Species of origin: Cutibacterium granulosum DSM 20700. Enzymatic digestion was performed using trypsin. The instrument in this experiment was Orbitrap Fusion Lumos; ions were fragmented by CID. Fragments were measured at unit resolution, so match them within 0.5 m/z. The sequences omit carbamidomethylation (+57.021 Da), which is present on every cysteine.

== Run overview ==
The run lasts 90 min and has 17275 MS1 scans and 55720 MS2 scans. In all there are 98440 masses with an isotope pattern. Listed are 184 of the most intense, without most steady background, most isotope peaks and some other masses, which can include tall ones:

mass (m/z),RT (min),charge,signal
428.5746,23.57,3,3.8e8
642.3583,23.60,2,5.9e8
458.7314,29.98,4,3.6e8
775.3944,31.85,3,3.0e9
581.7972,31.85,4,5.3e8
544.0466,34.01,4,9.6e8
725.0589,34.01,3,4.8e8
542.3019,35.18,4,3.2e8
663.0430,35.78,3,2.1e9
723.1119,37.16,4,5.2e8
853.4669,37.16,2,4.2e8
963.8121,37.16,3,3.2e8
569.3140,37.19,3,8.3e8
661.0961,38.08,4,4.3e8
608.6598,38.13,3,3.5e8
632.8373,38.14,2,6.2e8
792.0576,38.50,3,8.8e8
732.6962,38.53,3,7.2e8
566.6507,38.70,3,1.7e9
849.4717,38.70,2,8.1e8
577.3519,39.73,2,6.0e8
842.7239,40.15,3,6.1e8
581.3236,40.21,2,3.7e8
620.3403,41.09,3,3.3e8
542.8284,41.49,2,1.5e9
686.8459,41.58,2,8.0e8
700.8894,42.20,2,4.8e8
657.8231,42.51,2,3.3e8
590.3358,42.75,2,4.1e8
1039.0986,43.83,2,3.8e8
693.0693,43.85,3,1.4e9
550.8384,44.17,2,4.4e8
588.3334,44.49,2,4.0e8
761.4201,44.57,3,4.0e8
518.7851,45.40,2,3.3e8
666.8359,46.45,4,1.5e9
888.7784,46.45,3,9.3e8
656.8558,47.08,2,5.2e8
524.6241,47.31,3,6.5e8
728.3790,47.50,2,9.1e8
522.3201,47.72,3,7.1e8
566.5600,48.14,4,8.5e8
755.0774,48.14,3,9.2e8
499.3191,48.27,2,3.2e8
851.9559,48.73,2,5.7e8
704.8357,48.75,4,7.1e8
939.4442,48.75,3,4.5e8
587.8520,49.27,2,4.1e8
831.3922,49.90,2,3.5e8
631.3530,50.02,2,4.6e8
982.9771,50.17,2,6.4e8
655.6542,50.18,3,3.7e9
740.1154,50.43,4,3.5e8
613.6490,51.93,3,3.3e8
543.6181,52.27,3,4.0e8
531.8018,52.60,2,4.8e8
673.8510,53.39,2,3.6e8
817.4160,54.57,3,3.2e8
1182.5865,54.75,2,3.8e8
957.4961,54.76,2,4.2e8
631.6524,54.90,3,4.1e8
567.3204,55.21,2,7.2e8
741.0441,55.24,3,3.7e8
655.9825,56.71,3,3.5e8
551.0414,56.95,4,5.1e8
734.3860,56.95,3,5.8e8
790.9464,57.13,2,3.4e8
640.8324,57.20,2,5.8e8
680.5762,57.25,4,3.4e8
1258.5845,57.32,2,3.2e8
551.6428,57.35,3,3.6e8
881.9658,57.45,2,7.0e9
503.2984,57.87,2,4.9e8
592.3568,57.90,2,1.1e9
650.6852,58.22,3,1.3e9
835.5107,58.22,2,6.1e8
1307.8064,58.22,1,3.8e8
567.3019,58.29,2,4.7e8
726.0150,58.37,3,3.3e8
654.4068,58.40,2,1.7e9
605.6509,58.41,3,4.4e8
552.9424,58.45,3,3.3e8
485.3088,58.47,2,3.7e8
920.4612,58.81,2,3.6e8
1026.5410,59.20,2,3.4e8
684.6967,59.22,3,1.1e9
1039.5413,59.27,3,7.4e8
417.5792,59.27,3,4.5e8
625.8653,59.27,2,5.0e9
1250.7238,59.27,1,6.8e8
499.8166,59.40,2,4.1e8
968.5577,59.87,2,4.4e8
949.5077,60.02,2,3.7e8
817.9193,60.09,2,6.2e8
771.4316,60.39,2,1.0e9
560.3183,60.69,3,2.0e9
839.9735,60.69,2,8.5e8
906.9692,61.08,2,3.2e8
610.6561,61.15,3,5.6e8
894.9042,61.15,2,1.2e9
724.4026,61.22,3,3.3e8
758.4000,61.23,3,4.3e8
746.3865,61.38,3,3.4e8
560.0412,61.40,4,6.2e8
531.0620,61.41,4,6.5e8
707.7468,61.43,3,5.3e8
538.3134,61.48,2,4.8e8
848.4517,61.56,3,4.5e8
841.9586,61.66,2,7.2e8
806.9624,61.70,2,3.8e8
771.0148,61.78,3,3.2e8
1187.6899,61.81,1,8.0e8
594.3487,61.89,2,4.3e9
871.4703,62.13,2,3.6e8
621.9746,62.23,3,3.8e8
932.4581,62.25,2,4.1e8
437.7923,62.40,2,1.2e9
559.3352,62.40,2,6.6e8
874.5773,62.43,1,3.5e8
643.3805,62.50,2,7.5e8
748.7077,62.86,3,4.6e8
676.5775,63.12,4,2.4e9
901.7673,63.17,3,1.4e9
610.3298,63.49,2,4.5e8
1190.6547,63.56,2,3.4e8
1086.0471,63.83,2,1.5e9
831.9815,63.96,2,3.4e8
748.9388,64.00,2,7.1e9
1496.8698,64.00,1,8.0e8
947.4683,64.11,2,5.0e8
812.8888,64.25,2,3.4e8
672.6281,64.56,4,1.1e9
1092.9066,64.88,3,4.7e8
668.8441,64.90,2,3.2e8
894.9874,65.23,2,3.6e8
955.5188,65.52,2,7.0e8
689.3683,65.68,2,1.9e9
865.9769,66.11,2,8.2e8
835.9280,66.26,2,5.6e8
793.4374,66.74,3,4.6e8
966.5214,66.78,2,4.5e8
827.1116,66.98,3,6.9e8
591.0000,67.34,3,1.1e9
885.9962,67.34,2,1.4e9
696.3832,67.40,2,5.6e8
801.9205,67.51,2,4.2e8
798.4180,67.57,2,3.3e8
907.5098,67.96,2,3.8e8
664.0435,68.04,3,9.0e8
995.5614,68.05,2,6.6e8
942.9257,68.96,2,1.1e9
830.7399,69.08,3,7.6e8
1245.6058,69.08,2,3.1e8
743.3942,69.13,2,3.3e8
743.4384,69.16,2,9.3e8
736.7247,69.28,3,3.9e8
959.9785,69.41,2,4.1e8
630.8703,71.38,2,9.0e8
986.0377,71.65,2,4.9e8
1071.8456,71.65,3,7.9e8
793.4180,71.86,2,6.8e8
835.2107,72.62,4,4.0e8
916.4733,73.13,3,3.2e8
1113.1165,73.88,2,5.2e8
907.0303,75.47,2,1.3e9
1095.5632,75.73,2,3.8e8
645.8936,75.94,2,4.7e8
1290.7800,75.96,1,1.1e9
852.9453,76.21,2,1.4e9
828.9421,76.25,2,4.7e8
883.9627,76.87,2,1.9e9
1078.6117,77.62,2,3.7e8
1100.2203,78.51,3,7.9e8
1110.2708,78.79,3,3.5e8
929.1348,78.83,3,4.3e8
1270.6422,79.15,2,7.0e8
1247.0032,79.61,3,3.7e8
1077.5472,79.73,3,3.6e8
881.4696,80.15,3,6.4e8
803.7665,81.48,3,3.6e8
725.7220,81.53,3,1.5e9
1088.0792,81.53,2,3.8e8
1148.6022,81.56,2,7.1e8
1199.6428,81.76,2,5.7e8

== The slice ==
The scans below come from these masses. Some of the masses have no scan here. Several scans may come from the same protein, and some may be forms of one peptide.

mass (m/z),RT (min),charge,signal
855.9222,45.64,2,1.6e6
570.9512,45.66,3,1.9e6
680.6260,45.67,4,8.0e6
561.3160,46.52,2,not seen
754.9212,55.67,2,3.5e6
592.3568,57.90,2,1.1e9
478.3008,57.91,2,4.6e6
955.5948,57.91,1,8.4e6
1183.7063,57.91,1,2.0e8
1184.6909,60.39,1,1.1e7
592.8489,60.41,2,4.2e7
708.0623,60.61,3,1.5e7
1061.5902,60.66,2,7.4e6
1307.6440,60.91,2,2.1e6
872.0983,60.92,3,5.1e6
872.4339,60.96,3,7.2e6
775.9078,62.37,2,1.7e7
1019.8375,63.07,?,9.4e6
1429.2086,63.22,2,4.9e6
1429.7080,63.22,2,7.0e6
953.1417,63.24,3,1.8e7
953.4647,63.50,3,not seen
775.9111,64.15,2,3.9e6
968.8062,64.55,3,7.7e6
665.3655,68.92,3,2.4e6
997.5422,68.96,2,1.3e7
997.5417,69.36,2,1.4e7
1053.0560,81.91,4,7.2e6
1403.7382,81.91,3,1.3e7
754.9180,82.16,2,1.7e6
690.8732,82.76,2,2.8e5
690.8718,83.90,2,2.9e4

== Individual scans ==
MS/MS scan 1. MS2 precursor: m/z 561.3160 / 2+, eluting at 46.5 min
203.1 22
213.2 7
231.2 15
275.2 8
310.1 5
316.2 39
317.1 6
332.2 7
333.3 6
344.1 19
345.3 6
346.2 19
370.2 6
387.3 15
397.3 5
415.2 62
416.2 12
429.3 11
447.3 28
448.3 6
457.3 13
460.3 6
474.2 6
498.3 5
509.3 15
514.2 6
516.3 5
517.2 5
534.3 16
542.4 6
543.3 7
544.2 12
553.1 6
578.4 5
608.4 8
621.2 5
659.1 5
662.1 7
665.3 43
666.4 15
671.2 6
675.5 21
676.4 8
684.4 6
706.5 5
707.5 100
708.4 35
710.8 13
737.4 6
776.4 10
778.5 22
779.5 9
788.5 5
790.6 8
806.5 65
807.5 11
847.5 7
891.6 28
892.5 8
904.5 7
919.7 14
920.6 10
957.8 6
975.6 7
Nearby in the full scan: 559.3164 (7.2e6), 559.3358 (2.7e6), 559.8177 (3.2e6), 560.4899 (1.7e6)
Assigned peaks:
- 203.1: b2+
- 275.2: y3+
- 316.2: b3+
- 346.2: y4+
- 387.3: a4+
- 397.3: b4-H2O+
- 415.2: b4+
- 416.2: b4+ isotope
- 429.3: y5-H2O+
- 447.3: y5+
- 448.3: y5+ isotope
- 460.3: y9++
- 534.3: a5+
- 542.4: y6-H2O+
- 543.3: y6-NH3+
- 544.2: b5-H2O+
- 675.5: b6+
- 676.4: b6+ isotope
- 707.5: y7+
- 708.4: y7+ isotope
- 776.4: b7+
- 788.5: y8-H2O+
- 806.5: y8+
- 807.5: y8+ isotope
- 847.5: b8+
- 904.5: b9+
- 919.7: y9+
- 920.6: y9+ isotope
- 975.6: b10+
Possible sequences:
* SDIVFITAGAK, confident, 99%

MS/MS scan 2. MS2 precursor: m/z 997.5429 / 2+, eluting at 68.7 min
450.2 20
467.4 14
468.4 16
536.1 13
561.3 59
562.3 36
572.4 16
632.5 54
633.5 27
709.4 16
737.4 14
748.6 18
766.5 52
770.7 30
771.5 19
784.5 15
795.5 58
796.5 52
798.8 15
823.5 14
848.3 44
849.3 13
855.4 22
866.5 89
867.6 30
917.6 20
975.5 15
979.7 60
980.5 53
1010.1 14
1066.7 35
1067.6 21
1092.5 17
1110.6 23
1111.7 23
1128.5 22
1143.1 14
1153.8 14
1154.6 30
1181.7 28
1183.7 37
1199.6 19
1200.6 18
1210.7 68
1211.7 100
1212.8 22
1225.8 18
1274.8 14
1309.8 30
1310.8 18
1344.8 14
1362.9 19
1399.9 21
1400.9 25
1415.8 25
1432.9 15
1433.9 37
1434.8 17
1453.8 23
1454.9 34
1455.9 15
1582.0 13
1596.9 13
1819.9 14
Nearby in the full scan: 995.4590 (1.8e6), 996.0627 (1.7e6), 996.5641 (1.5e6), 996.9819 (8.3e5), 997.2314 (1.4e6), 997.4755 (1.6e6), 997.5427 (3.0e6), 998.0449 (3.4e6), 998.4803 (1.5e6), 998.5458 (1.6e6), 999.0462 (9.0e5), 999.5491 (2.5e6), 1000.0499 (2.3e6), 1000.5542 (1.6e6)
Assigned peaks:
- 561.3: y4+
- 632.5: y5+
- 633.5: y5+ isotope
- 766.5: b9-H2O+
- 784.5: b9+
- 795.5: y6+
- 823.5: b10-H2O+
- 848.3: y17++
- 866.5: y7+
- 867.6: y7+ isotope
- 979.7: y8+
- 1066.7: y9+
- 1067.6: y9+ isotope
- 1110.6: b13-H2O+
- 1128.5: b13+
- 1153.8: y10+
- 1181.7: b14-H2O+
- 1199.6: b14+
- 1200.6: b14+ isotope
- 1210.7: y11+
- 1309.8: y12+
- 1310.8: y12+ isotope
- 1344.8: b15-H2O+
- 1362.9: b15+
- 1415.8: b16-H2O+
- 1433.9: b16+
- 1434.8: b16+ isotope
- 1453.8: y14+
- 1582.0: y16+
- 1819.9: b19+
Possible sequences:
* ISVIGAGSVGSSLAYACLIR, confident, 99%

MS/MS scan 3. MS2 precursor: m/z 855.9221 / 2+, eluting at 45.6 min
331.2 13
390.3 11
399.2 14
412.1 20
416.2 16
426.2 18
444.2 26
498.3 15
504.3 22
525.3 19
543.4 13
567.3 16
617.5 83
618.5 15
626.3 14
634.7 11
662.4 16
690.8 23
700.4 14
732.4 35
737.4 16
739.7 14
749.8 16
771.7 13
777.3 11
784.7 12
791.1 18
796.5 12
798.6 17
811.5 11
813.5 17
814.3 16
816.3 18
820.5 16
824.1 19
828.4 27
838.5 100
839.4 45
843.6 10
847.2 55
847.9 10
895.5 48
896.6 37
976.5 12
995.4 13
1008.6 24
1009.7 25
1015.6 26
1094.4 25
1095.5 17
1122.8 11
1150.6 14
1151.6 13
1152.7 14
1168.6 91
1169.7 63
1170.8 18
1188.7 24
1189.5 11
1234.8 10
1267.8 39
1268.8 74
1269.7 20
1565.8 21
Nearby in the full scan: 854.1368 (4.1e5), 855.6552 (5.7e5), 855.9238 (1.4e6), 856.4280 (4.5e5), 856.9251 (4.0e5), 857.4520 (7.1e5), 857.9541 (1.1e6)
Assigned peaks:
- 331.2: b4+
- 390.3: y3+
- 416.2: a5+
- 426.2: b5-H2O+
- 444.2: b5+
- 504.3: y4+
- 525.3: b6-H2O+
- 543.4: b6+
- 617.5: y5+
- 618.5: y5+ isotope
- 732.4: y6+
- 816.3: b8+
- 847.2: parent-H2O++
- 895.5: y7+
- 1008.6: y8+
- 1094.4: b10+
- 1095.5: b10+ isotope
- 1150.6: y9-H2O+
- 1168.6: y9+
- 1169.7: y9+ isotope
- 1267.8: y10+
Possible sequences:
* GSADIVCLYDINKDK, confident, 99%

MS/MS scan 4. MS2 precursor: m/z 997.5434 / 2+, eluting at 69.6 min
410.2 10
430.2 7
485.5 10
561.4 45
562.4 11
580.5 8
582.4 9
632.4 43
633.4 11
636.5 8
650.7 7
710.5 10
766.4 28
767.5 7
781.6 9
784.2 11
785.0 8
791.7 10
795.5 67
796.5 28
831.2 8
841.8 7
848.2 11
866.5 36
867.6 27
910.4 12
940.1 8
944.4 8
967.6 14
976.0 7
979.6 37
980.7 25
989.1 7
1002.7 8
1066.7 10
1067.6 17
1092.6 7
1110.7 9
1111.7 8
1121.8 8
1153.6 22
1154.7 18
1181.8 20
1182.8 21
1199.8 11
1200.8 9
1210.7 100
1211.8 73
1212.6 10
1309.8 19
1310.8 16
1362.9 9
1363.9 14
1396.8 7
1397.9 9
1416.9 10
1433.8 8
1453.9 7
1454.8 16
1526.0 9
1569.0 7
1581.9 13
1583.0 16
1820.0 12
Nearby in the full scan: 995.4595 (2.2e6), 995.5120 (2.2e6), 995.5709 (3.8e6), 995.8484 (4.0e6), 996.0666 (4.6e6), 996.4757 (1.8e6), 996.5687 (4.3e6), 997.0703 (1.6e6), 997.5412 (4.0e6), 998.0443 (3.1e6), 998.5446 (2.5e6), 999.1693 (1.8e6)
The same precursor as scan 2. Shared peaks include that scan's y8+, y9+, y10+, y11+, y12+, y14+, y16+ and y17++.
Assigned peaks:
- 561.4: y4+
- 562.4: y4+ isotope
- 580.5: b7-H2O+
- 632.4: y5+
- 633.4: y5+ isotope
- 766.4: b9-H2O+
- 791.7: y16++
- 795.5: y6+
- 796.5: y6+ isotope
- 848.2: y17++
- 866.5: y7+
- 979.6: y8+
- 980.7: y8+ isotope
- 1066.7: y9+
- 1110.7: b13-H2O+
- 1153.6: y10+
- 1154.7: y10+ isotope
- 1181.8: b14-H2O+
- 1199.8: b14+
- 1200.8: b14+ isotope
- 1210.7: y11+
- 1211.8: y11+ isotope
- 1309.8: y12+
- 1310.8: y12+ isotope
- 1362.9: b15+
- 1396.8: y13+
- 1433.8: b16+
- 1453.9: y14+
- 1581.9: y16+
- 1820.0: b19+
Possible sequences:
* ISVIGAGSVGSSLAYACLIR, confident, 99%

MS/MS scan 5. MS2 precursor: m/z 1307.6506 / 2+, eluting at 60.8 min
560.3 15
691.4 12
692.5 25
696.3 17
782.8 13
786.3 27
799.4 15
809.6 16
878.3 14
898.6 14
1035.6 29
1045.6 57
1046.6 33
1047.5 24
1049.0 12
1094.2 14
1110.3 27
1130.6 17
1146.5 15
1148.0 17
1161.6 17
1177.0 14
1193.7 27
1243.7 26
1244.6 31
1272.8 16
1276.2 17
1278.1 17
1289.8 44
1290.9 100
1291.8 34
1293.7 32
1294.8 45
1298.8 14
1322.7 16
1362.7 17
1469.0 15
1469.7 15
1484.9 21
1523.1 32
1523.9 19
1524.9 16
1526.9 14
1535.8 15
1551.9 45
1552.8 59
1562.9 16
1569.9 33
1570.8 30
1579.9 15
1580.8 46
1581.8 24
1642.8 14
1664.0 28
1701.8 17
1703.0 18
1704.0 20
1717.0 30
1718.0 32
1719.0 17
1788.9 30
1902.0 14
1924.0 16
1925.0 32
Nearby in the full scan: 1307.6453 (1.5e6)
Assigned peaks:
- 560.3: y6+
- 691.4: y7+
- 696.3: b7-H2O+
- 809.6: b8-H2O+
- 898.6: b9+
- 1035.6: b10+
- 1045.6: y11+
- 1046.6: y11+ isotope
- 1146.5: y12+
- 1193.7: b12+
- 1293.7: y13+
- 1298.8: parent-H2O++
- 1469.0: b14+
- 1523.1: y15+
- 1523.9: y15+ isotope
- 1551.9: b15-H2O+
- 1552.8: b15-NH3+
- 1562.9: y16-NH3+
- 1569.9: b15+
- 1570.8: b15+ isotope
- 1579.9: y16+
- 1717.0: y17+
- 1718.0: y17+ isotope
- 1924.0: b19+
Possible sequences:
* VEAEVADLAHGTQFTPASVMGGADIK, probable, 90%

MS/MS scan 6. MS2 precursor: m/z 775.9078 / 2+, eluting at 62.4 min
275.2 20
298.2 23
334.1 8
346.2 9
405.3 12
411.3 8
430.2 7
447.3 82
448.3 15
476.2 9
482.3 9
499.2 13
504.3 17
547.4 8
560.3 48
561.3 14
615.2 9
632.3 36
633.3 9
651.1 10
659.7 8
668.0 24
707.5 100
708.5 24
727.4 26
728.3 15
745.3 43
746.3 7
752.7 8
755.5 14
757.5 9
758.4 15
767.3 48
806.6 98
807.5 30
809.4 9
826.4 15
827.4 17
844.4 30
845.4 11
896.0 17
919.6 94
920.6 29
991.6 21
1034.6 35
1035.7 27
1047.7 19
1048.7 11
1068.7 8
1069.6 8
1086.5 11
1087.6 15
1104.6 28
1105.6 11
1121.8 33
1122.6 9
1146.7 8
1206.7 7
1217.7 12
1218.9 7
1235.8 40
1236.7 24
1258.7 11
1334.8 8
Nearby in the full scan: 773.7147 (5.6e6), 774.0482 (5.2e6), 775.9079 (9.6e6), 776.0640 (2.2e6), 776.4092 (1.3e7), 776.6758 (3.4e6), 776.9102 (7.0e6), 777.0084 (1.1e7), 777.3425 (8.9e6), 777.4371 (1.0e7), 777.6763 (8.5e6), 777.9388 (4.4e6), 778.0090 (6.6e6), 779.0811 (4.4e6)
Relative to scan 1, the neutral mass is about 429.18 Da heavier. The peaks in common include scan 1's y3+, y4+, y5+, y7+, y8+ and y9+. Moved by the same mass: scan 1's b2+ to 632.3 (b6+ here), b3+ to 745.3 (b7+ here), b4+ to 844.4 (b8+ here), b6+ to 1104.6 (b10+ here).
Assigned peaks:
- 275.2: y3+
- 298.2: b3-H2O+
- 346.2: y4+
- 447.3: y5+
- 448.3: y5+ isotope
- 499.2: b5-H2O+
- 560.3: y6+
- 561.3: y6+ isotope
- 615.2: b6-NH3+
- 632.3: b6+
- 633.3: b6+ isotope
- 668.0: y13++
- 707.5: y7+
- 708.5: y7+ isotope
- 727.4: b7-H2O+
- 745.3: b7+
- 746.3: b7+ isotope
- 767.3: parent-H2O++
- 806.6: y8+
- 807.5: y8+ isotope
- 827.4: b8-NH3+
- 844.4: b8+
- 845.4: b8+ isotope
- 919.6: y9+
- 920.6: y9+ isotope
- 991.6: b9+
- 1034.6: y10+
- 1035.7: y10+ isotope
- 1086.5: b10-H2O+
- 1087.6: b10-NH3+
- 1104.6: b10+
- 1105.6: b10+ isotope
- 1121.8: y11+
- 1122.6: y11+ isotope
- 1217.7: y12-H2O+
- 1218.9: y12-H2O+ isotope
- 1235.8: y12+
- 1236.7: y12+ isotope
- 1258.7: b12-H2O+
- 1334.8: y13+
Possible sequences:
* DTVNSDIVFITAGAK, confident, 99%

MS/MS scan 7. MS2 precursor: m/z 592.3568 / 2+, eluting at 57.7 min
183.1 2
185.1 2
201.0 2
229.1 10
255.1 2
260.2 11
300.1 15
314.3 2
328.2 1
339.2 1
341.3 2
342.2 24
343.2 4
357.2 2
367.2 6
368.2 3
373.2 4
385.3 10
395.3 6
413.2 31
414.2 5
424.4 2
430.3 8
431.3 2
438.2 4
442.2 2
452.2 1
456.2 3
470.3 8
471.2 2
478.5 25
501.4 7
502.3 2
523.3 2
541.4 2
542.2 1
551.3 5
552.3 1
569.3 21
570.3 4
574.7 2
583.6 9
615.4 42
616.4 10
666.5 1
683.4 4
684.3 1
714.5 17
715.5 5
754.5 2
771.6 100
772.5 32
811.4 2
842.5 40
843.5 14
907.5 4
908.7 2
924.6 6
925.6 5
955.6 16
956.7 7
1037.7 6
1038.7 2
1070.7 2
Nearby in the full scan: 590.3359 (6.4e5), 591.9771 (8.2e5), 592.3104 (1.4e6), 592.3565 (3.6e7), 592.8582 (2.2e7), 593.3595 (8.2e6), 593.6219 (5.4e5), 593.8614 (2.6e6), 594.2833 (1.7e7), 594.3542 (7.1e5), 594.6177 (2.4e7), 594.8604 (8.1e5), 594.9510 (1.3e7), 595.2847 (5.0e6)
Assigned peaks:
- 201.0: a2+
- 229.1: b2+
- 260.2: y2+
- 342.2: b3+
- 373.2: y3+
- 385.3: a4+
- 395.3: b4-H2O+
- 413.2: b4+
- 414.2: b4+ isotope
- 430.3: y4+
- 431.3: y4+ isotope
- 442.2: a5+
- 470.3: b5+
- 471.2: b5+ isotope
- 478.5: y10++
- 501.4: y5+
- 502.3: y5+ isotope
- 551.3: b6-H2O+
- 552.3: b6-H2O+ isotope
- 569.3: b6+
- 570.3: b6+ isotope
- 583.6: parent-H2O++
- 615.4: y6+
- 616.4: y6+ isotope
- 683.4: b7+
- 684.3: b7+ isotope
- 714.5: y7+
- 715.5: y7+ isotope
- 771.6: y8+
- 772.5: y8+ isotope
- 811.4: b9+
- 842.5: y9+
- 843.5: y9+ isotope
- 907.5: b10-NH3+
- 908.7: b10-NH3+ isotope
- 924.6: b10+
- 955.6: y10+
- 956.7: y10+ isotope
- 1037.7: b11+
- 1038.7: b11+ isotope
- 1070.7: y11+
Possible sequences:
* LDLAGVNAGILK, confident, 99%

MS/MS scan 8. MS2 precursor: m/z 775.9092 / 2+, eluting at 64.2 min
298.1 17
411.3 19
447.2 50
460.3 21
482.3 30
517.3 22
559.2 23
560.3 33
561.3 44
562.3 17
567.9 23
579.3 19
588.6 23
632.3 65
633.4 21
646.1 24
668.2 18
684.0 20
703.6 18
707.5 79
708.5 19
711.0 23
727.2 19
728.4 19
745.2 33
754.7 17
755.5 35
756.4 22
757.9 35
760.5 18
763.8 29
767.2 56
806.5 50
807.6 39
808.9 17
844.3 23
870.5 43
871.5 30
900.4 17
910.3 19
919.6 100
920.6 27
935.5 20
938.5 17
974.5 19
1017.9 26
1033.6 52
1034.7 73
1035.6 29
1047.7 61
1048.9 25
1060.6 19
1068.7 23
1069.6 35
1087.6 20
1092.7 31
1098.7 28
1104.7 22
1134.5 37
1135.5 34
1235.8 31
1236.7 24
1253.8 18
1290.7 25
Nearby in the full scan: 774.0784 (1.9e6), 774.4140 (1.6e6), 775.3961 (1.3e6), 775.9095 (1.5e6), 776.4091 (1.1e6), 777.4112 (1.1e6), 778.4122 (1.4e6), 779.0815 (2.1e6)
The same precursor as scan 6, but 2 min later. The peaks in common include that scan's b8+, y5+, y6+, y7+, y8+, y9+, y10+ and y12+.
Assigned peaks:
- 298.1: b3-H2O+
- 447.2: y5+
- 460.3: y9++
- 517.3: b5+
- 560.3: y6+
- 561.3: y11++
- 632.3: b6+
- 633.4: b6+ isotope
- 707.5: y7+
- 708.5: y7+ isotope
- 728.4: b7-NH3+
- 745.2: b7+
- 767.2: parent-H2O++
- 806.5: y8+
- 844.3: b8+
- 919.6: y9+
- 920.6: y9+ isotope
- 974.5: b9-NH3+
- 1034.7: y10+
- 1035.6: y10+ isotope
- 1087.6: b10-NH3+
- 1104.7: b10+ or y11-NH3+
- 1235.8: y12+
- 1236.7: y12+ isotope
Possible sequences:
* DTVNSDIVFITAGAK, confident, 99%

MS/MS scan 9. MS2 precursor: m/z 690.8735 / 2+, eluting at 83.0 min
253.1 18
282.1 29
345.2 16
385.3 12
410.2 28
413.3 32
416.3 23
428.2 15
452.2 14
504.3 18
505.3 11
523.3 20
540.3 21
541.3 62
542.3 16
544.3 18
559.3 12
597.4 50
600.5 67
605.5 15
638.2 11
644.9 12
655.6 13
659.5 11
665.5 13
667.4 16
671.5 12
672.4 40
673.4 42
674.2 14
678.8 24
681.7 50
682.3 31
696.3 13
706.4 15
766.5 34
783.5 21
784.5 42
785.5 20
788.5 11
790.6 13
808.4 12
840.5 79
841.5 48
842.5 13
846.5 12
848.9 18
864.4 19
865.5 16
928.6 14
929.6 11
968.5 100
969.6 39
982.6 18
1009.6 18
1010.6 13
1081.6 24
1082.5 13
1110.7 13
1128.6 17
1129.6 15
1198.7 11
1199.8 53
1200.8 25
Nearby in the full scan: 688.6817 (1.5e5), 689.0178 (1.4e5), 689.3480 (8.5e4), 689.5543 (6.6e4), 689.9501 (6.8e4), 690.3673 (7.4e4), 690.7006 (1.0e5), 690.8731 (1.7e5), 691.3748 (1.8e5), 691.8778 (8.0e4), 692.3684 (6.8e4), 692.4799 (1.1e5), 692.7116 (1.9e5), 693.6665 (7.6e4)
Compared with scan 2, the neutral mass is about 613.34 Da lighter. Shared peaks include that scan's b9+, b13+ and b14+. Shifted by that mass: that scan's y7+ to 253.1 (y2+ here), y10+ to 540.3 (y5+ here), y11+ to 597.4 (y6+ here), y12+ to 696.3 (y7+ here), y14+ to 840.5 (y9+ here).
Assigned peaks:
- 253.1: y2+
- 385.3: a4+
- 413.3: b4+
- 523.3: b6-H2O+ or y5-NH3+
- 540.3: y5+
- 541.3: b6+
- 542.3: b6+ isotope
- 597.4: y6+
- 667.4: b8-H2O+
- 681.7: parent-H2O++
- 696.3: y7+
- 766.5: b9-H2O+
- 783.5: y8+
- 784.5: b9+
- 785.5: b9+ isotope
- 840.5: y9+
- 928.6: b11+
- 968.5: y11+
- 969.6: y11+ isotope
- 1081.6: y12+
- 1082.5: y12+ isotope
- 1110.7: b13-H2O+
- 1128.6: b13+
- 1129.6: b13+ isotope
- 1199.8: b14+
- 1200.8: b14+ isotope
Possible sequences:
* ISVIGAGSVGSSLAY, confident, 99%

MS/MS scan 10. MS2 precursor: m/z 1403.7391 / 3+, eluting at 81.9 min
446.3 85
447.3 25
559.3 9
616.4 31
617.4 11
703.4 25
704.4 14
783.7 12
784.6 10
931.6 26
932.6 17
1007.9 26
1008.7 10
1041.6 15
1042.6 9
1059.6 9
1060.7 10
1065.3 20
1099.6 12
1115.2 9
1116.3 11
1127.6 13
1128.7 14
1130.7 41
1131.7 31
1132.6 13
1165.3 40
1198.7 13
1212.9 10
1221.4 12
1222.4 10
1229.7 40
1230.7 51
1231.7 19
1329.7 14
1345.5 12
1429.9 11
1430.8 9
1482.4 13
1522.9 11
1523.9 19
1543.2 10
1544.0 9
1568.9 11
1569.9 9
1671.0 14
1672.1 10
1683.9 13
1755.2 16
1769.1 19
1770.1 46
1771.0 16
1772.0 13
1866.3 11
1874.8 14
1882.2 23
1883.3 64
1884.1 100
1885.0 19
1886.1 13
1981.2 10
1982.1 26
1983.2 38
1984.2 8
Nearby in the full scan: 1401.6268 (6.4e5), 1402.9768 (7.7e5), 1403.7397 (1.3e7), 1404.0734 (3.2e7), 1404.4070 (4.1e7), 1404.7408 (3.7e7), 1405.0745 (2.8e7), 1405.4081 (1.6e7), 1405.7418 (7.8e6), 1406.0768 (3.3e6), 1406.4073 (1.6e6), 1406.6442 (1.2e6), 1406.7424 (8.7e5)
Assigned peaks:
- 446.3: y4+
- 447.3: y4+ isotope
- 559.3: y5+
- 616.4: y6+
- 617.4: y6+ isotope
- 703.4: y7+
- 704.4: y7+ isotope
- 783.7: b7+
- 931.6: y9+
- 932.6: y9+ isotope
- 1007.9: y19++
- 1041.6: b19++ or y10-H2O+
- 1059.6: y10+
- 1099.6: a10+
- 1115.2: y21++
- 1127.6: b10+
- 1130.7: y11+
- 1131.7: y11+ isotope
- 1221.4: y23++
- 1229.7: y12+
- 1429.9: y14+
- 1430.8: y14+ isotope
- 1522.9: b14+
- 1769.1: b16+
- 1882.2: b17+ or y35-H2O++
- 1981.2: b18+
Possible sequences:
* SLMPQLLEQSPNALFVLVTNPCDVLTVVAQDISGLPSSR, probable, 90%

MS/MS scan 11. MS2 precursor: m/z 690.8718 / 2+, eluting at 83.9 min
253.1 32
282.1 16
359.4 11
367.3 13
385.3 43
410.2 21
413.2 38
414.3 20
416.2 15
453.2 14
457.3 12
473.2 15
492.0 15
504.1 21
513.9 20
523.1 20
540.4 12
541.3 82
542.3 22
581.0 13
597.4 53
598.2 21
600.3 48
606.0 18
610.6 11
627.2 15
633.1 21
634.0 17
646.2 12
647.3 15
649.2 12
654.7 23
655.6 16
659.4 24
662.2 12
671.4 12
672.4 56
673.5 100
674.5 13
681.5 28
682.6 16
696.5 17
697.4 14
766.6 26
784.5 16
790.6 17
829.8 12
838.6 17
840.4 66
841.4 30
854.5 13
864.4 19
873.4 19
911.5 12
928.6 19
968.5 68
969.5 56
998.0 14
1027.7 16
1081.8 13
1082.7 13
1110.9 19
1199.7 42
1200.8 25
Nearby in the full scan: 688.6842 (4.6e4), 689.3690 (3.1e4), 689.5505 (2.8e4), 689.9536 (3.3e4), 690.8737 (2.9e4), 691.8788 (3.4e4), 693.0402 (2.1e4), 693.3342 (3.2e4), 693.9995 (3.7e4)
The same precursor as scan 9. Shared peaks include scan 9's b11+, b14+, y2+, y5+, y6+, y7+, y9+ and y11+.
Assigned peaks:
- 253.1: y2+
- 282.1: b3-H2O+
- 385.3: a4+
- 413.2: b4+
- 453.2: y4+
- 540.4: y5+
- 541.3: b6+
- 542.3: b6+ isotope
- 597.4: y6+
- 696.5: y7+
- 766.6: b9-H2O+
- 784.5: b9+
- 840.4: y9+
- 911.5: y10+
- 928.6: b11+
- 968.5: y11+
- 1199.7: b14+
- 1200.8: b14+ isotope
Possible sequences:
* ISVIGAGSVGSSLAY, confident, 99%

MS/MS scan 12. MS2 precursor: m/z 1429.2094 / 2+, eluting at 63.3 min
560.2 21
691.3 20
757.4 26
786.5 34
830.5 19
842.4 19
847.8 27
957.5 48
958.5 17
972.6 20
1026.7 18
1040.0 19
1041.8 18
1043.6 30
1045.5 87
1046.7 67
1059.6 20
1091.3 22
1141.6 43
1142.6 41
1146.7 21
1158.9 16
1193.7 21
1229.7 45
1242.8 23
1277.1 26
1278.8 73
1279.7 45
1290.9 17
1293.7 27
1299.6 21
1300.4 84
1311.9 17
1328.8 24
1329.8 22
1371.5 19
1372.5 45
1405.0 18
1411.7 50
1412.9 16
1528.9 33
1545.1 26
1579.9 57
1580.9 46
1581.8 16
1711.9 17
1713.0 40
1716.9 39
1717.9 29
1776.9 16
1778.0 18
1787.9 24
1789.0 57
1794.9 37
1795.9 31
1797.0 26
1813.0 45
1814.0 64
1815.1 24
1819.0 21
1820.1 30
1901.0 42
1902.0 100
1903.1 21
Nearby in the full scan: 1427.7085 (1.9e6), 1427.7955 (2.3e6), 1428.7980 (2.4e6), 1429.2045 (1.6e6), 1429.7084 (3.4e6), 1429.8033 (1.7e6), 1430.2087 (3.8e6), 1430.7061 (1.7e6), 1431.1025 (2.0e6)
Relative to scan 5, the neutral mass is about 243.12 Da heavier. Recurring here: scan 5's y6+, y7+, y11+, y12+, y13+, y16+ and y17+. Moved by the same mass: that scan's b9+ to 1141.6 (b11+ here), b10+ to 1278.8 (b12+ here), b14+ to 1711.9 (b16+ here), b15+ to 1813.0 (b17+ here).
Assigned peaks:
- 560.2: y6+
- 691.3: y7+
- 842.4: b8+
- 957.5: b9+
- 958.5: b9+ isotope
- 1045.5: y11+
- 1046.7: y11+ isotope
- 1141.6: b11+
- 1146.7: y12+
- 1193.7: y24++
- 1278.8: b12+
- 1279.7: b12+ isotope
- 1293.7: y13+
- 1579.9: y16+
- 1580.9: y16+ isotope
- 1711.9: b16+
- 1716.9: y17+
- 1717.9: y17+ isotope
- 1787.9: y18+
- 1794.9: b17-H2O+
- 1795.9: b17-H2O+ isotope
- 1813.0: b17+
- 1901.0: y19+
Possible sequences:
* DKVEAEVADLAHGTQFTPASVMGGADIK, confident, 99%

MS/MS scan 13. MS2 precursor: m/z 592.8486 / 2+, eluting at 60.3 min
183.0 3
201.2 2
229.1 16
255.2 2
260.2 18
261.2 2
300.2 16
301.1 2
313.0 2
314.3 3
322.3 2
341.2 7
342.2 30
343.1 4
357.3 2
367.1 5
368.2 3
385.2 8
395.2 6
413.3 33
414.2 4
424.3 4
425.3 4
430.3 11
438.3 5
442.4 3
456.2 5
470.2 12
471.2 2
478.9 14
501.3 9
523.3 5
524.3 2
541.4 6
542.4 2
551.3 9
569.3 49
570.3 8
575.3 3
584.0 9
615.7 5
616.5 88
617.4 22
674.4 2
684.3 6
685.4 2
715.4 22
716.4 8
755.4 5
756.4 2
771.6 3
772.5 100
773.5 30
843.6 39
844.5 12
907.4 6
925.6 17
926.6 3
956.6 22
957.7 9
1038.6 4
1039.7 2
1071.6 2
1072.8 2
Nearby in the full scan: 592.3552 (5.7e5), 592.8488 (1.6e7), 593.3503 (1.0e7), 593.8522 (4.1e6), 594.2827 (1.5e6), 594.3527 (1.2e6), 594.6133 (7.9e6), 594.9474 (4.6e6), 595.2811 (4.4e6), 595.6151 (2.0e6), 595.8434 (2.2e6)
Compared with scan 7, the neutral mass is about 0.98 Da heavier. Recurring here: scan 7's b3+, b4+, b5+, b6+, y2+, y4+, y5+ and y10++.
Assigned peaks:
- 201.2: a2+
- 229.1: b2+
- 260.2: y2+
- 314.3: a3+
- 342.2: b3+
- 395.2: b4-H2O+
- 413.3: b4+
- 414.2: b4+ isotope
- 430.3: y4+
- 442.4: a5+
- 470.2: b5+
- 471.2: b5+ isotope
- 478.9: y10++
- 501.3: y5+
- 541.4: a6+
- 551.3: b6-H2O+
- 569.3: b6+
- 570.3: b6+ isotope
- 584.0: parent-H2O++
- 616.5: y6+
- 617.4: y6+ isotope
- 684.3: b7+
- 685.4: b7+ isotope
- 715.4: y7+
- 716.4: y7+ isotope
- 755.4: b8+
- 756.4: b8+ isotope
- 772.5: y8+
- 773.5: y8+ isotope
- 843.6: y9+
- 844.5: y9+ isotope
- 907.4: b10-H2O+
- 925.6: b10+
- 926.6: b10+ isotope
- 956.6: y10+
- 957.7: y10+ isotope
- 1038.6: b11+
- 1039.7: b11+ isotope
Possible sequences:
* LDLAGVN[+0.9840]AGILK, confident, 99%

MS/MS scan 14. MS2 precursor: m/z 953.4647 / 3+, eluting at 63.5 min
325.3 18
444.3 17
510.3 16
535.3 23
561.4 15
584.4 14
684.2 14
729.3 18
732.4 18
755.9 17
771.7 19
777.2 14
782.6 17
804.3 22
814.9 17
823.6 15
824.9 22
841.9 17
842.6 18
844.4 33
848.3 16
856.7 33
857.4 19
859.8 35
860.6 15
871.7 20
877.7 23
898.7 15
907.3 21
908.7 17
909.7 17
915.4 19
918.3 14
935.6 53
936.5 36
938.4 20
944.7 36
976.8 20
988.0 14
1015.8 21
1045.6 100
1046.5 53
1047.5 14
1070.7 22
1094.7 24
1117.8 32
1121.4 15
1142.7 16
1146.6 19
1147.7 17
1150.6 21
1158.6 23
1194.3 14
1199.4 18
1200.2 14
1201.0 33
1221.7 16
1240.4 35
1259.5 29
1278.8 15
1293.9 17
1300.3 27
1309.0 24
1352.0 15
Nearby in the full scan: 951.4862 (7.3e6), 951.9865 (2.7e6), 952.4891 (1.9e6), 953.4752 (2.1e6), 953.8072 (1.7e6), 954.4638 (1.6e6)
Relative to scan 12, the neutral mass is about 0.97 Da heavier. Shared peaks include scan 12's b8+, b12+, y11+, y12+ and y13+.
Assigned peaks:
- 325.3: b3-H2O+
- 444.3: a4+
- 771.7: b7+
- 842.6: b8+
- 856.7: b16++
- 859.8: y17++
- 860.6: y9-NH3+
- 877.7: y9+
- 915.4: y27+++
- 1045.6: y11+
- 1046.5: y11+ isotope
- 1070.7: b10+
- 1146.6: y12+
- 1147.7: y12+ isotope
- 1158.6: y23++
- 1194.3: y24++
- 1278.8: b12+
- 1293.9: y13+
- 1300.3: b26++
Possible sequences:
* DKVEAEVADLAHGTQ[+0.9840]FTPASVMGGADIK, possible, 60%

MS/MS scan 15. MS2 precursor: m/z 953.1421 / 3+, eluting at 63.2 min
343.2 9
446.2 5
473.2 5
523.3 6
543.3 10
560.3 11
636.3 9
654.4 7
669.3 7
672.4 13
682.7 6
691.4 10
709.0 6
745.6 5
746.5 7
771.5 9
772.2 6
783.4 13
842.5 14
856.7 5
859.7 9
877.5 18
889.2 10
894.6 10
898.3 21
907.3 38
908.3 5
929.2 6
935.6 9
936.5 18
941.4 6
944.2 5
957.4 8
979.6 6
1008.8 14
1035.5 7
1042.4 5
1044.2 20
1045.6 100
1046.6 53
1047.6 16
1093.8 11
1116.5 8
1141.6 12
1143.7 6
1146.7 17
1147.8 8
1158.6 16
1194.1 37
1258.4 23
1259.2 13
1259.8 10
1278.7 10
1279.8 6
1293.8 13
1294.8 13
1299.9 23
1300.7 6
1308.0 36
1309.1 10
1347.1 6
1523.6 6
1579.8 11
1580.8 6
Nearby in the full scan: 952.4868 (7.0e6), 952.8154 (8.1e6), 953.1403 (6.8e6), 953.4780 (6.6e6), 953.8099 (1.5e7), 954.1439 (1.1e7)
Same neutral mass as scan 12, in a different charge state and at about the same time. The peaks in common include scan 12's b12+, y6+, y7+, y11+, y12+, y13+, y16+ and y24++.
Assigned peaks:
- 343.2: b3+
- 446.2: y4+
- 523.3: y11++
- 543.3: b5+
- 560.3: y6+
- 654.4: b6-H2O+
- 672.4: b6+
- 691.4: y7+
- 771.5: b7+
- 842.5: b8+
- 856.7: b16++
- 877.5: y9+
- 894.6: y18++
- 907.3: b17++
- 957.4: b9+
- 1008.8: y20++
- 1044.2: y21++
- 1045.6: y11+
- 1046.6: y11+ isotope
- 1093.8: y22++
- 1141.6: b11+
- 1146.7: y12+
- 1147.8: y12+ isotope
- 1194.1: y24++
- 1258.4: y25++
- 1278.7: b12+
- 1279.8: b12+ isotope
- 1293.8: y13+
- 1294.8: y13+ isotope
- 1299.9: b26++
- 1308.0: y26++
- 1579.8: y16+
- 1580.8: y16+ isotope
Possible sequences:
* DKVEAEVADLAHGTQFTPASVMGGADIK, confident, 99%

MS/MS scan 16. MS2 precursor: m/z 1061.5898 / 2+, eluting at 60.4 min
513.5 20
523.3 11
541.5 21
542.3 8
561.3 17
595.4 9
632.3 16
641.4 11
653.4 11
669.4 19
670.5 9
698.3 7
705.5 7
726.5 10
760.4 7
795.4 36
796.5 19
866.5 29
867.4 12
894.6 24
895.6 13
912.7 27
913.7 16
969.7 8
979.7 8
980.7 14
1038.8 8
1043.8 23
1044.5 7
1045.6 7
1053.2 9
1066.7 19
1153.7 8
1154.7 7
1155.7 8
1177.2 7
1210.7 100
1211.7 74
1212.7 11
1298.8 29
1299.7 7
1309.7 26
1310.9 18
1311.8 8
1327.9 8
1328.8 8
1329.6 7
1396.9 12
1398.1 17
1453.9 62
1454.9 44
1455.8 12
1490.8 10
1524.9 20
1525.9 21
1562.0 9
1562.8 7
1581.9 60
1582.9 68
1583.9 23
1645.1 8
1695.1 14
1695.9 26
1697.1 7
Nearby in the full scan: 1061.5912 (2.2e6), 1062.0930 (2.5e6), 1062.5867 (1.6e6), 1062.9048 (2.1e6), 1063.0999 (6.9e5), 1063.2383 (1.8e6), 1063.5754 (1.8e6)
Against scan 4, the neutral mass is about 128.09 Da heavier. Recurring here: that scan's y8+, y9+, y10+, y11+, y12+, y13+, y14+ and y16+. Shifted by that mass: scan 4's b14+ to 1327.9 (b15+ here), b15+ to 1490.8 (b16+ here), b16+ to 1562.0 (b17+ here).
Assigned peaks:
- 513.5: a5+
- 541.5: b5+
- 542.3: b5+ isotope
- 561.3: y4+
- 632.3: y5+
- 641.4: a7+
- 669.4: b7+
- 670.5: b7+ isotope
- 726.5: b8+
- 795.4: y6+
- 866.5: y7+
- 867.4: y7+ isotope
- 894.6: b10-H2O+
- 912.7: b10+
- 913.7: b10+ isotope
- 969.7: b11+
- 979.7: y8+
- 1066.7: y9+
- 1153.7: y10+
- 1210.7: y11+
- 1211.7: y11+ isotope
- 1309.7: y12+
- 1327.9: b15+
- 1328.8: b15+ isotope
- 1396.9: y13+
- 1453.9: y14+
- 1454.9: y14+ isotope
- 1490.8: b16+
- 1524.9: y15+
- 1525.9: y15+ isotope
- 1562.0: b17+
- 1562.8: b17+ isotope
- 1581.9: y16+
- 1582.9: y16+ isotope
- 1695.1: y17+
Possible sequences:
* KISVIGAGSVGSSLAYACLIR, confident, 99%

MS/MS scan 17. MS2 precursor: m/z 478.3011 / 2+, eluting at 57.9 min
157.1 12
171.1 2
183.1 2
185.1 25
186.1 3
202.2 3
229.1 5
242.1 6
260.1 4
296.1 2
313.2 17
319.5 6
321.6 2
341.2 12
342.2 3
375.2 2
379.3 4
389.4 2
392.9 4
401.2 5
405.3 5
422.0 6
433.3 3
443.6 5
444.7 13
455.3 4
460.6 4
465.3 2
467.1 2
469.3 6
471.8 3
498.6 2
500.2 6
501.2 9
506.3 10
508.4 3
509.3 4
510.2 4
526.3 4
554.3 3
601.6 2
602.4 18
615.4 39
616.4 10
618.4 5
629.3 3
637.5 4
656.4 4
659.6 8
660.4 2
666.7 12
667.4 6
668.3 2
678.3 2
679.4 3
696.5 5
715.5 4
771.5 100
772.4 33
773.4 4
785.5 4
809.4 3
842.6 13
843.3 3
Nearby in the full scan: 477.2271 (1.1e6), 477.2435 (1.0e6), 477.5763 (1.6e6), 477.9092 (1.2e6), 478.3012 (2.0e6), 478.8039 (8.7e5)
Relative to scan 7, this peptide measures about 228.11 Da lighter. The two peak together, so the shorter may have broken off the longer in the ion source. Recurring here: scan 7's y2+, y5+, y6+, y8+ and y9+. Shifted by that mass: scan 7's b4+ to 185.1 (b2+ here), b6+ to 341.2 (b4+ here), b7+ to 455.3 (b5+ here), b11+ to 809.4 (b9+ here).
Assigned peaks:
- 157.1: a2+
- 185.1: b2+
- 260.1: y2+
- 313.2: a4+
- 341.2: b4+
- 455.3: b5+
- 501.2: y5+
- 509.3: b6-NH3+
- 526.3: b6+
- 615.4: y6+
- 616.4: y6+ isotope
- 678.3: b8-H2O+
- 679.4: b8-NH3+
- 771.5: y8+
- 772.4: y8+ isotope
- 809.4: b9+
- 842.6: y9+
Possible sequences:
* LAGVNAGILK, confident, 99%

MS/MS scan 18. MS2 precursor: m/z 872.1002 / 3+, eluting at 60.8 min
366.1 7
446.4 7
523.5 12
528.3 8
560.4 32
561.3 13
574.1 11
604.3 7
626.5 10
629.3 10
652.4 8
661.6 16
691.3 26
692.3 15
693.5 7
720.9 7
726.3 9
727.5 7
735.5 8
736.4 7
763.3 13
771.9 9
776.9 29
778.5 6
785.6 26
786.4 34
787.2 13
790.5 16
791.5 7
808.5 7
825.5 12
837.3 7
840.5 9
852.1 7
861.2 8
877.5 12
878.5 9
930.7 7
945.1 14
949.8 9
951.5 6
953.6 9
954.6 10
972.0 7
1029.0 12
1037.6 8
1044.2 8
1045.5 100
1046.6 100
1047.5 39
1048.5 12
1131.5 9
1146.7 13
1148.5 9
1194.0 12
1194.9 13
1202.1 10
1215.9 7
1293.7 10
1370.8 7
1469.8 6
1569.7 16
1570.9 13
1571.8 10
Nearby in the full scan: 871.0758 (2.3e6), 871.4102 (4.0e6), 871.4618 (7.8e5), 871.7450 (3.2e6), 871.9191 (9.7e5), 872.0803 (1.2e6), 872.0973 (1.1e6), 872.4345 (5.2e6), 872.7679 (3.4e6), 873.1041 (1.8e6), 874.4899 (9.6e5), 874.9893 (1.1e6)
The same neutral mass as scan 5, at another charge and at about the same time. The peaks in common include scan 5's b15+, y6+, y7+, y11+, y12+ and y13+.
Assigned peaks:
- 446.4: y4+
- 523.5: y11++
- 528.3: b5+
- 560.4: y6+
- 561.3: y6+ isotope
- 574.1: y12++
- 652.4: b13-H2O++
- 661.6: b13++
- 691.3: y7+
- 692.3: y7+ isotope
- 785.6: b15++
- 790.5: y8+ or y16++
- 877.5: y9+
- 930.7: y10-H2O+
- 953.6: b19-H2O++
- 1044.2: y21++
- 1045.5: y11+
- 1146.7: y12+
- 1194.0: y24++
- 1293.7: y13+
- 1569.7: b15+
Possible sequences:
* VEAEVADLAHGTQFTPASVMGGADIK, probable, 90%

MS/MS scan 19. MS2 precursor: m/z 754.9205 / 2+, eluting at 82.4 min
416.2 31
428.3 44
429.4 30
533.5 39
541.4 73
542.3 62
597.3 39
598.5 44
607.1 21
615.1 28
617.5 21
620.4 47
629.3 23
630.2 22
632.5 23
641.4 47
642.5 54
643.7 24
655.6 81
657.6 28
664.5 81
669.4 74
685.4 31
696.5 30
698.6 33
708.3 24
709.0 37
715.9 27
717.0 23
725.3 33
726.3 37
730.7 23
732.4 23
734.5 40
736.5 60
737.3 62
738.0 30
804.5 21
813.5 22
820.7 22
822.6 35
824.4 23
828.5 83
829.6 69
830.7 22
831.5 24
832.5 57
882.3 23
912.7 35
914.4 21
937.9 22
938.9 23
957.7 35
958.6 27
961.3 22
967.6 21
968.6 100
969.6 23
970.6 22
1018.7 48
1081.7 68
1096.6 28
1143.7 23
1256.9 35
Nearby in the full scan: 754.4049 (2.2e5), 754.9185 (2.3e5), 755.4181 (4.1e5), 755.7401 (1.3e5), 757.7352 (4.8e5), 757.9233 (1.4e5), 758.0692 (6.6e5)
Relative to scan 9, the neutral mass is about 128.09 Da heavier. Recurring here: scan 9's y6+, y7+, y11+ and y12+. Moved by the same mass: scan 9's b4+ to 541.4 (b5+ here), b6+ to 669.4 (b7+ here), b9+ to 912.7 (b10+ here), b13+ to 1256.9 (b14+ here).
Assigned peaks:
- 428.3: b4+
- 541.4: b5+
- 597.3: y6+
- 598.5: b6+
- 669.4: b7+
- 696.5: y7+
- 726.3: b8+
- 813.5: b9+
- 912.7: b10+
- 968.6: y11+
- 1081.7: y12+
- 1143.7: b13+
- 1256.9: b14+
Possible sequences:
* KISVIGAGSVGSSLAY, confident, 99%

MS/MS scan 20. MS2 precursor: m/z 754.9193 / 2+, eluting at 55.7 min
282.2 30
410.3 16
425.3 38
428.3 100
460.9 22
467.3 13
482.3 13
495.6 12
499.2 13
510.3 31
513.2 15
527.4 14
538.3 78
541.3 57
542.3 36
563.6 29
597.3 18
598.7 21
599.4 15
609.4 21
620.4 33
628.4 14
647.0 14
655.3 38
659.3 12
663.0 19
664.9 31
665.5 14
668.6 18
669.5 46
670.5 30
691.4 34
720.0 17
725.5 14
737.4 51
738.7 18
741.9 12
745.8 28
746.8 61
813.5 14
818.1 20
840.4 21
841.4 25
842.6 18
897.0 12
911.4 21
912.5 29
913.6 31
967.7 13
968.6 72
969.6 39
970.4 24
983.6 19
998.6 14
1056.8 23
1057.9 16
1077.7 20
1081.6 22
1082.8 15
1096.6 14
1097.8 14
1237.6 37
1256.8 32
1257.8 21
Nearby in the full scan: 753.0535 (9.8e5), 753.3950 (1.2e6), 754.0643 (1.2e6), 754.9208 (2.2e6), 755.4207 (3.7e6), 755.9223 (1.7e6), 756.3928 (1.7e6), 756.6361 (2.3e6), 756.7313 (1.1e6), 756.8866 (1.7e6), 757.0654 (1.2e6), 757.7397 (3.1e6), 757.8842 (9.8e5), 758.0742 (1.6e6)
Same precursor as scan 19, but 27 min earlier. Shared peaks include scan 19's b5+, b7+, b9+, b10+, b14+, y6+, y11+ and y12+.
Assigned peaks:
- 410.3: b4-H2O+
- 428.3: b4+
- 513.2: a5+
- 541.3: b5+
- 597.3: y6+
- 669.5: b7+
- 745.8: parent-H2O++
- 746.8: parent-NH3++
- 813.5: b9+
- 840.4: y9+
- 911.4: y10+
- 912.5: b10+
- 968.6: y11+
- 1056.8: b12+
- 1057.9: b12+ isotope
- 1081.6: y12+
- 1082.8: y12+ isotope
- 1256.8: b14+
- 1257.8: b14+ isotope
Possible sequences:
* KISVIGAGSVGSSLAY, confident, 99%

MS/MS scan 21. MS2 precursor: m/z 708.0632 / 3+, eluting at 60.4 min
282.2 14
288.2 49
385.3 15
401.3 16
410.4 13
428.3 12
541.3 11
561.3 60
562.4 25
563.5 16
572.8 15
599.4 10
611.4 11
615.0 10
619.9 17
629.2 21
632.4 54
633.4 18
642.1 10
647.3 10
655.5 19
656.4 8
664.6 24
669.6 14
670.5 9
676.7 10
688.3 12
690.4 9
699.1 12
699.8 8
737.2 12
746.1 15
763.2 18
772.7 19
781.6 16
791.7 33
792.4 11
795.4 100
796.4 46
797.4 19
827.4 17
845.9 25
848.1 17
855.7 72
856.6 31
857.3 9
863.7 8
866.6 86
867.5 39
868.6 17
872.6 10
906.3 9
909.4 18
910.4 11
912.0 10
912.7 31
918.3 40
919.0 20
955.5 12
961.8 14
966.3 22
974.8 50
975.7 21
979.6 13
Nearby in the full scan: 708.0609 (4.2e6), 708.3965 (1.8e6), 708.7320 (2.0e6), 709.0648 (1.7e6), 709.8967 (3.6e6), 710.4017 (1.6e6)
Same neutral mass as scan 16, at another charge and at about the same time. Recurring here: scan 16's b5+, b10+, y4+, y5+, y6+, y7+ and y8+.
Assigned peaks:
- 288.2: y2+
- 401.3: y3+
- 428.3: b4+
- 541.3: b5+
- 561.3: y4+
- 562.4: y4+ isotope
- 632.4: y5+
- 633.4: y5+ isotope
- 655.5: y12++ or b15-H2O++
- 664.6: b15++
- 699.1: y13++
- 746.1: b16++
- 763.2: y15++
- 781.6: b17++
- 791.7: y16++
- 795.4: y6+
- 796.4: y6+ isotope
- 848.1: y17++
- 866.6: y7+
- 867.5: y7+ isotope
- 912.7: b10+
- 918.3: b19++
- 974.8: b20++
- 979.6: y8+
Possible sequences:
* KISVIGAGSVGSSLAYACLIR, confident, 99%

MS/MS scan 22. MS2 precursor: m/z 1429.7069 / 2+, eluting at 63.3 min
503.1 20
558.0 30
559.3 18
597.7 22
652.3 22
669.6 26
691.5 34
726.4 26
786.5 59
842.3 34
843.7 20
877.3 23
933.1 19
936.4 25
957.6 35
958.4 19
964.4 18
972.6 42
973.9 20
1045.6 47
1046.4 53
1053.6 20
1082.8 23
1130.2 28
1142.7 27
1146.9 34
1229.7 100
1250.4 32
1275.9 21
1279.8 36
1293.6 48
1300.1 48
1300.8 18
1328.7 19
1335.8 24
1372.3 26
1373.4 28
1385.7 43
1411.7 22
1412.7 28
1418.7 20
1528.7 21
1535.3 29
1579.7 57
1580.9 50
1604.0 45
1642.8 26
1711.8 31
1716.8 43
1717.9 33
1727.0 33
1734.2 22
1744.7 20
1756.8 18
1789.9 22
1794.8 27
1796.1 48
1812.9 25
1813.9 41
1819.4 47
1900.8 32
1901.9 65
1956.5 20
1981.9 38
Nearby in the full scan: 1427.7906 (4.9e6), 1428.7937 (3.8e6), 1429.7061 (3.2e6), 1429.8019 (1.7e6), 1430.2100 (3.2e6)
Assigned peaks:
- 503.1: y5+
- 691.5: y7+
- 842.3: b8+
- 877.3: y9+
- 957.6: b9+
- 1045.6: y11+
- 1053.6: b10-NH3+
- 1293.6: y13+
- 1335.8: b13+
- 1418.7: b14-H2O+
- 1579.7: y16+
- 1580.9: y16+ isotope
- 1711.8: b16+
- 1716.8: y17+
- 1717.9: y17+ isotope
- 1794.8: b17-H2O+
- 1812.9: b17+
- 1900.8: y19+
Possible sequences:
* DKVEAEVADLAHGTQFTPASVMGGADIK isolated at M+1, probable, 90%

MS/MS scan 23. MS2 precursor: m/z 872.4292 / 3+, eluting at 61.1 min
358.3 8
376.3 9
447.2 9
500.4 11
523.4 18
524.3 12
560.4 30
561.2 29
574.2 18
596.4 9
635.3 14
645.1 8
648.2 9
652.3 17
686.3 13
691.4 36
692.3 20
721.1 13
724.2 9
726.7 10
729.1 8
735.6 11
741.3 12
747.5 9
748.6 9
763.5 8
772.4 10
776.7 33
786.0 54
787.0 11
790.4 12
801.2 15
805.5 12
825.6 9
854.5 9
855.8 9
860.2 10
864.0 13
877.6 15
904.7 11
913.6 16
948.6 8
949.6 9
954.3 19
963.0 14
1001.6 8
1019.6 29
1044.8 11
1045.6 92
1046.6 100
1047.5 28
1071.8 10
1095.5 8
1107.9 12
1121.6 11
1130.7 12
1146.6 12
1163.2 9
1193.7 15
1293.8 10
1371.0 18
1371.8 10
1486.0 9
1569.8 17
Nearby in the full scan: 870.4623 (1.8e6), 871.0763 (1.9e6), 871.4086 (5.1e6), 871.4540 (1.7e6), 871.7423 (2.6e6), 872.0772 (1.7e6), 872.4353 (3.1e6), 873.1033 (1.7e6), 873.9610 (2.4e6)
Compared with scan 5, this peptide measures about 0.98 Da heavier. Shared peaks include scan 5's b12+, y6+, y7+, y11+, y12+ and y13+.
Assigned peaks:
- 358.3: y3-NH3+
- 500.4: a5+
- 523.4: y11++
- 560.4: y6+
- 691.4: y7+
- 692.3: y7+ isotope
- 735.6: b14++
- 772.4: y8-H2O+
- 786.0: b15++
- 790.4: y8+
- 825.6: b16-H2O++
- 877.6: y9+
- 904.7: b18-H2O++
- 913.6: b18++
- 948.6: y10+
- 963.0: b19++
- 1019.6: b20-H2O++
- 1044.8: y21++
- 1045.6: y11+
- 1146.6: y12+
- 1193.7: b12+
- 1293.8: y13+
Possible sequences:
* VEAEVADLAHGTQ[+0.9840]FTPASVMGGADIK, likely, 75%

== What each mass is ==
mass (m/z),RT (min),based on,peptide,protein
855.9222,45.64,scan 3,GSADIVCLYDINKDK,ldh
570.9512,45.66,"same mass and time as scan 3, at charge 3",GSADIVCLYDINKDK,ldh
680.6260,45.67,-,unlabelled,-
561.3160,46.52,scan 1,SDIVFITAGAK,ldh
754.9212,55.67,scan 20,KISVIGAGSVGSSLAY,ldh
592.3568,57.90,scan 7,LDLAGVNAGILK,ldh
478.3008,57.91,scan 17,LAGVNAGILK,ldh
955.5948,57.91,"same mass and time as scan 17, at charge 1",LAGVNAGILK,ldh
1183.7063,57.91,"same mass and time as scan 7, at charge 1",LDLAGVNAGILK,ldh
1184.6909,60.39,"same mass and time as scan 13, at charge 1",LDLAGVN[+0.9840]AGILK,ldh
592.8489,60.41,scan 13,LDLAGVN[+0.9840]AGILK,ldh
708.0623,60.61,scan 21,KISVIGAGSVGSSLAYACLIR,ldh
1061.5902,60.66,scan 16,KISVIGAGSVGSSLAYACLIR,ldh
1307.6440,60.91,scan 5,VEAEVADLAHGTQFTPASVMGGADIK,ldh
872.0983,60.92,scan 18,VEAEVADLAHGTQFTPASVMGGADIK,ldh
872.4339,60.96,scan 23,VEAEVADLAHGTQ[+0.9840]FTPASVMGGADIK (uncertain),"ldh, if the peptide is right"
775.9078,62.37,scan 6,DTVNSDIVFITAGAK,ldh
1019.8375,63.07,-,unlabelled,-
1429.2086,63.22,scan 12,DKVEAEVADLAHGTQFTPASVMGGADIK,ldh
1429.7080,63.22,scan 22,DKVEAEVADLAHGTQFTPASVMGGADIK isolated at M+1,ldh
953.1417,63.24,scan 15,DKVEAEVADLAHGTQFTPASVMGGADIK,ldh
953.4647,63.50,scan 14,DKVEAEVADLAHGTQ[+0.9840]FTPASVMGGADIK (uncertain),"ldh, if the peptide is right"
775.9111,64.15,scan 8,DTVNSDIVFITAGAK,ldh
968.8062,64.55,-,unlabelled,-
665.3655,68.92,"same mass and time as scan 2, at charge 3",ISVIGAGSVGSSLAYACLIR,ldh
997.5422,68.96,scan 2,ISVIGAGSVGSSLAYACLIR,ldh
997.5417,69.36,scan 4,ISVIGAGSVGSSLAYACLIR,ldh
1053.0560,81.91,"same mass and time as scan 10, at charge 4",SLMPQLLEQSPNALFVLVTNPCDVLTVVAQDISGLPSSR,ldh
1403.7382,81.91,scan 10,SLMPQLLEQSPNALFVLVTNPCDVLTVVAQDISGLPSSR,ldh
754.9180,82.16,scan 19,KISVIGAGSVGSSLAY,ldh
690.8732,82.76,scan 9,ISVIGAGSVGSSLAY,ldh
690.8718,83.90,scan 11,ISVIGAGSVGSSLAY,ldh

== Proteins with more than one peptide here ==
- Scans 1, 2, 3, 4, 5, 6, 7, 8, 9, 10, 11, 12, 13, 15, 16, 17, 18, 19, 20, 21 and 22: 12 peptides of L-lactate dehydrogenase (ldh, U1FA75). These scans cover residues 10-86 and 94-144 of its 318 residues. Scans 14 and 23 may belong here too.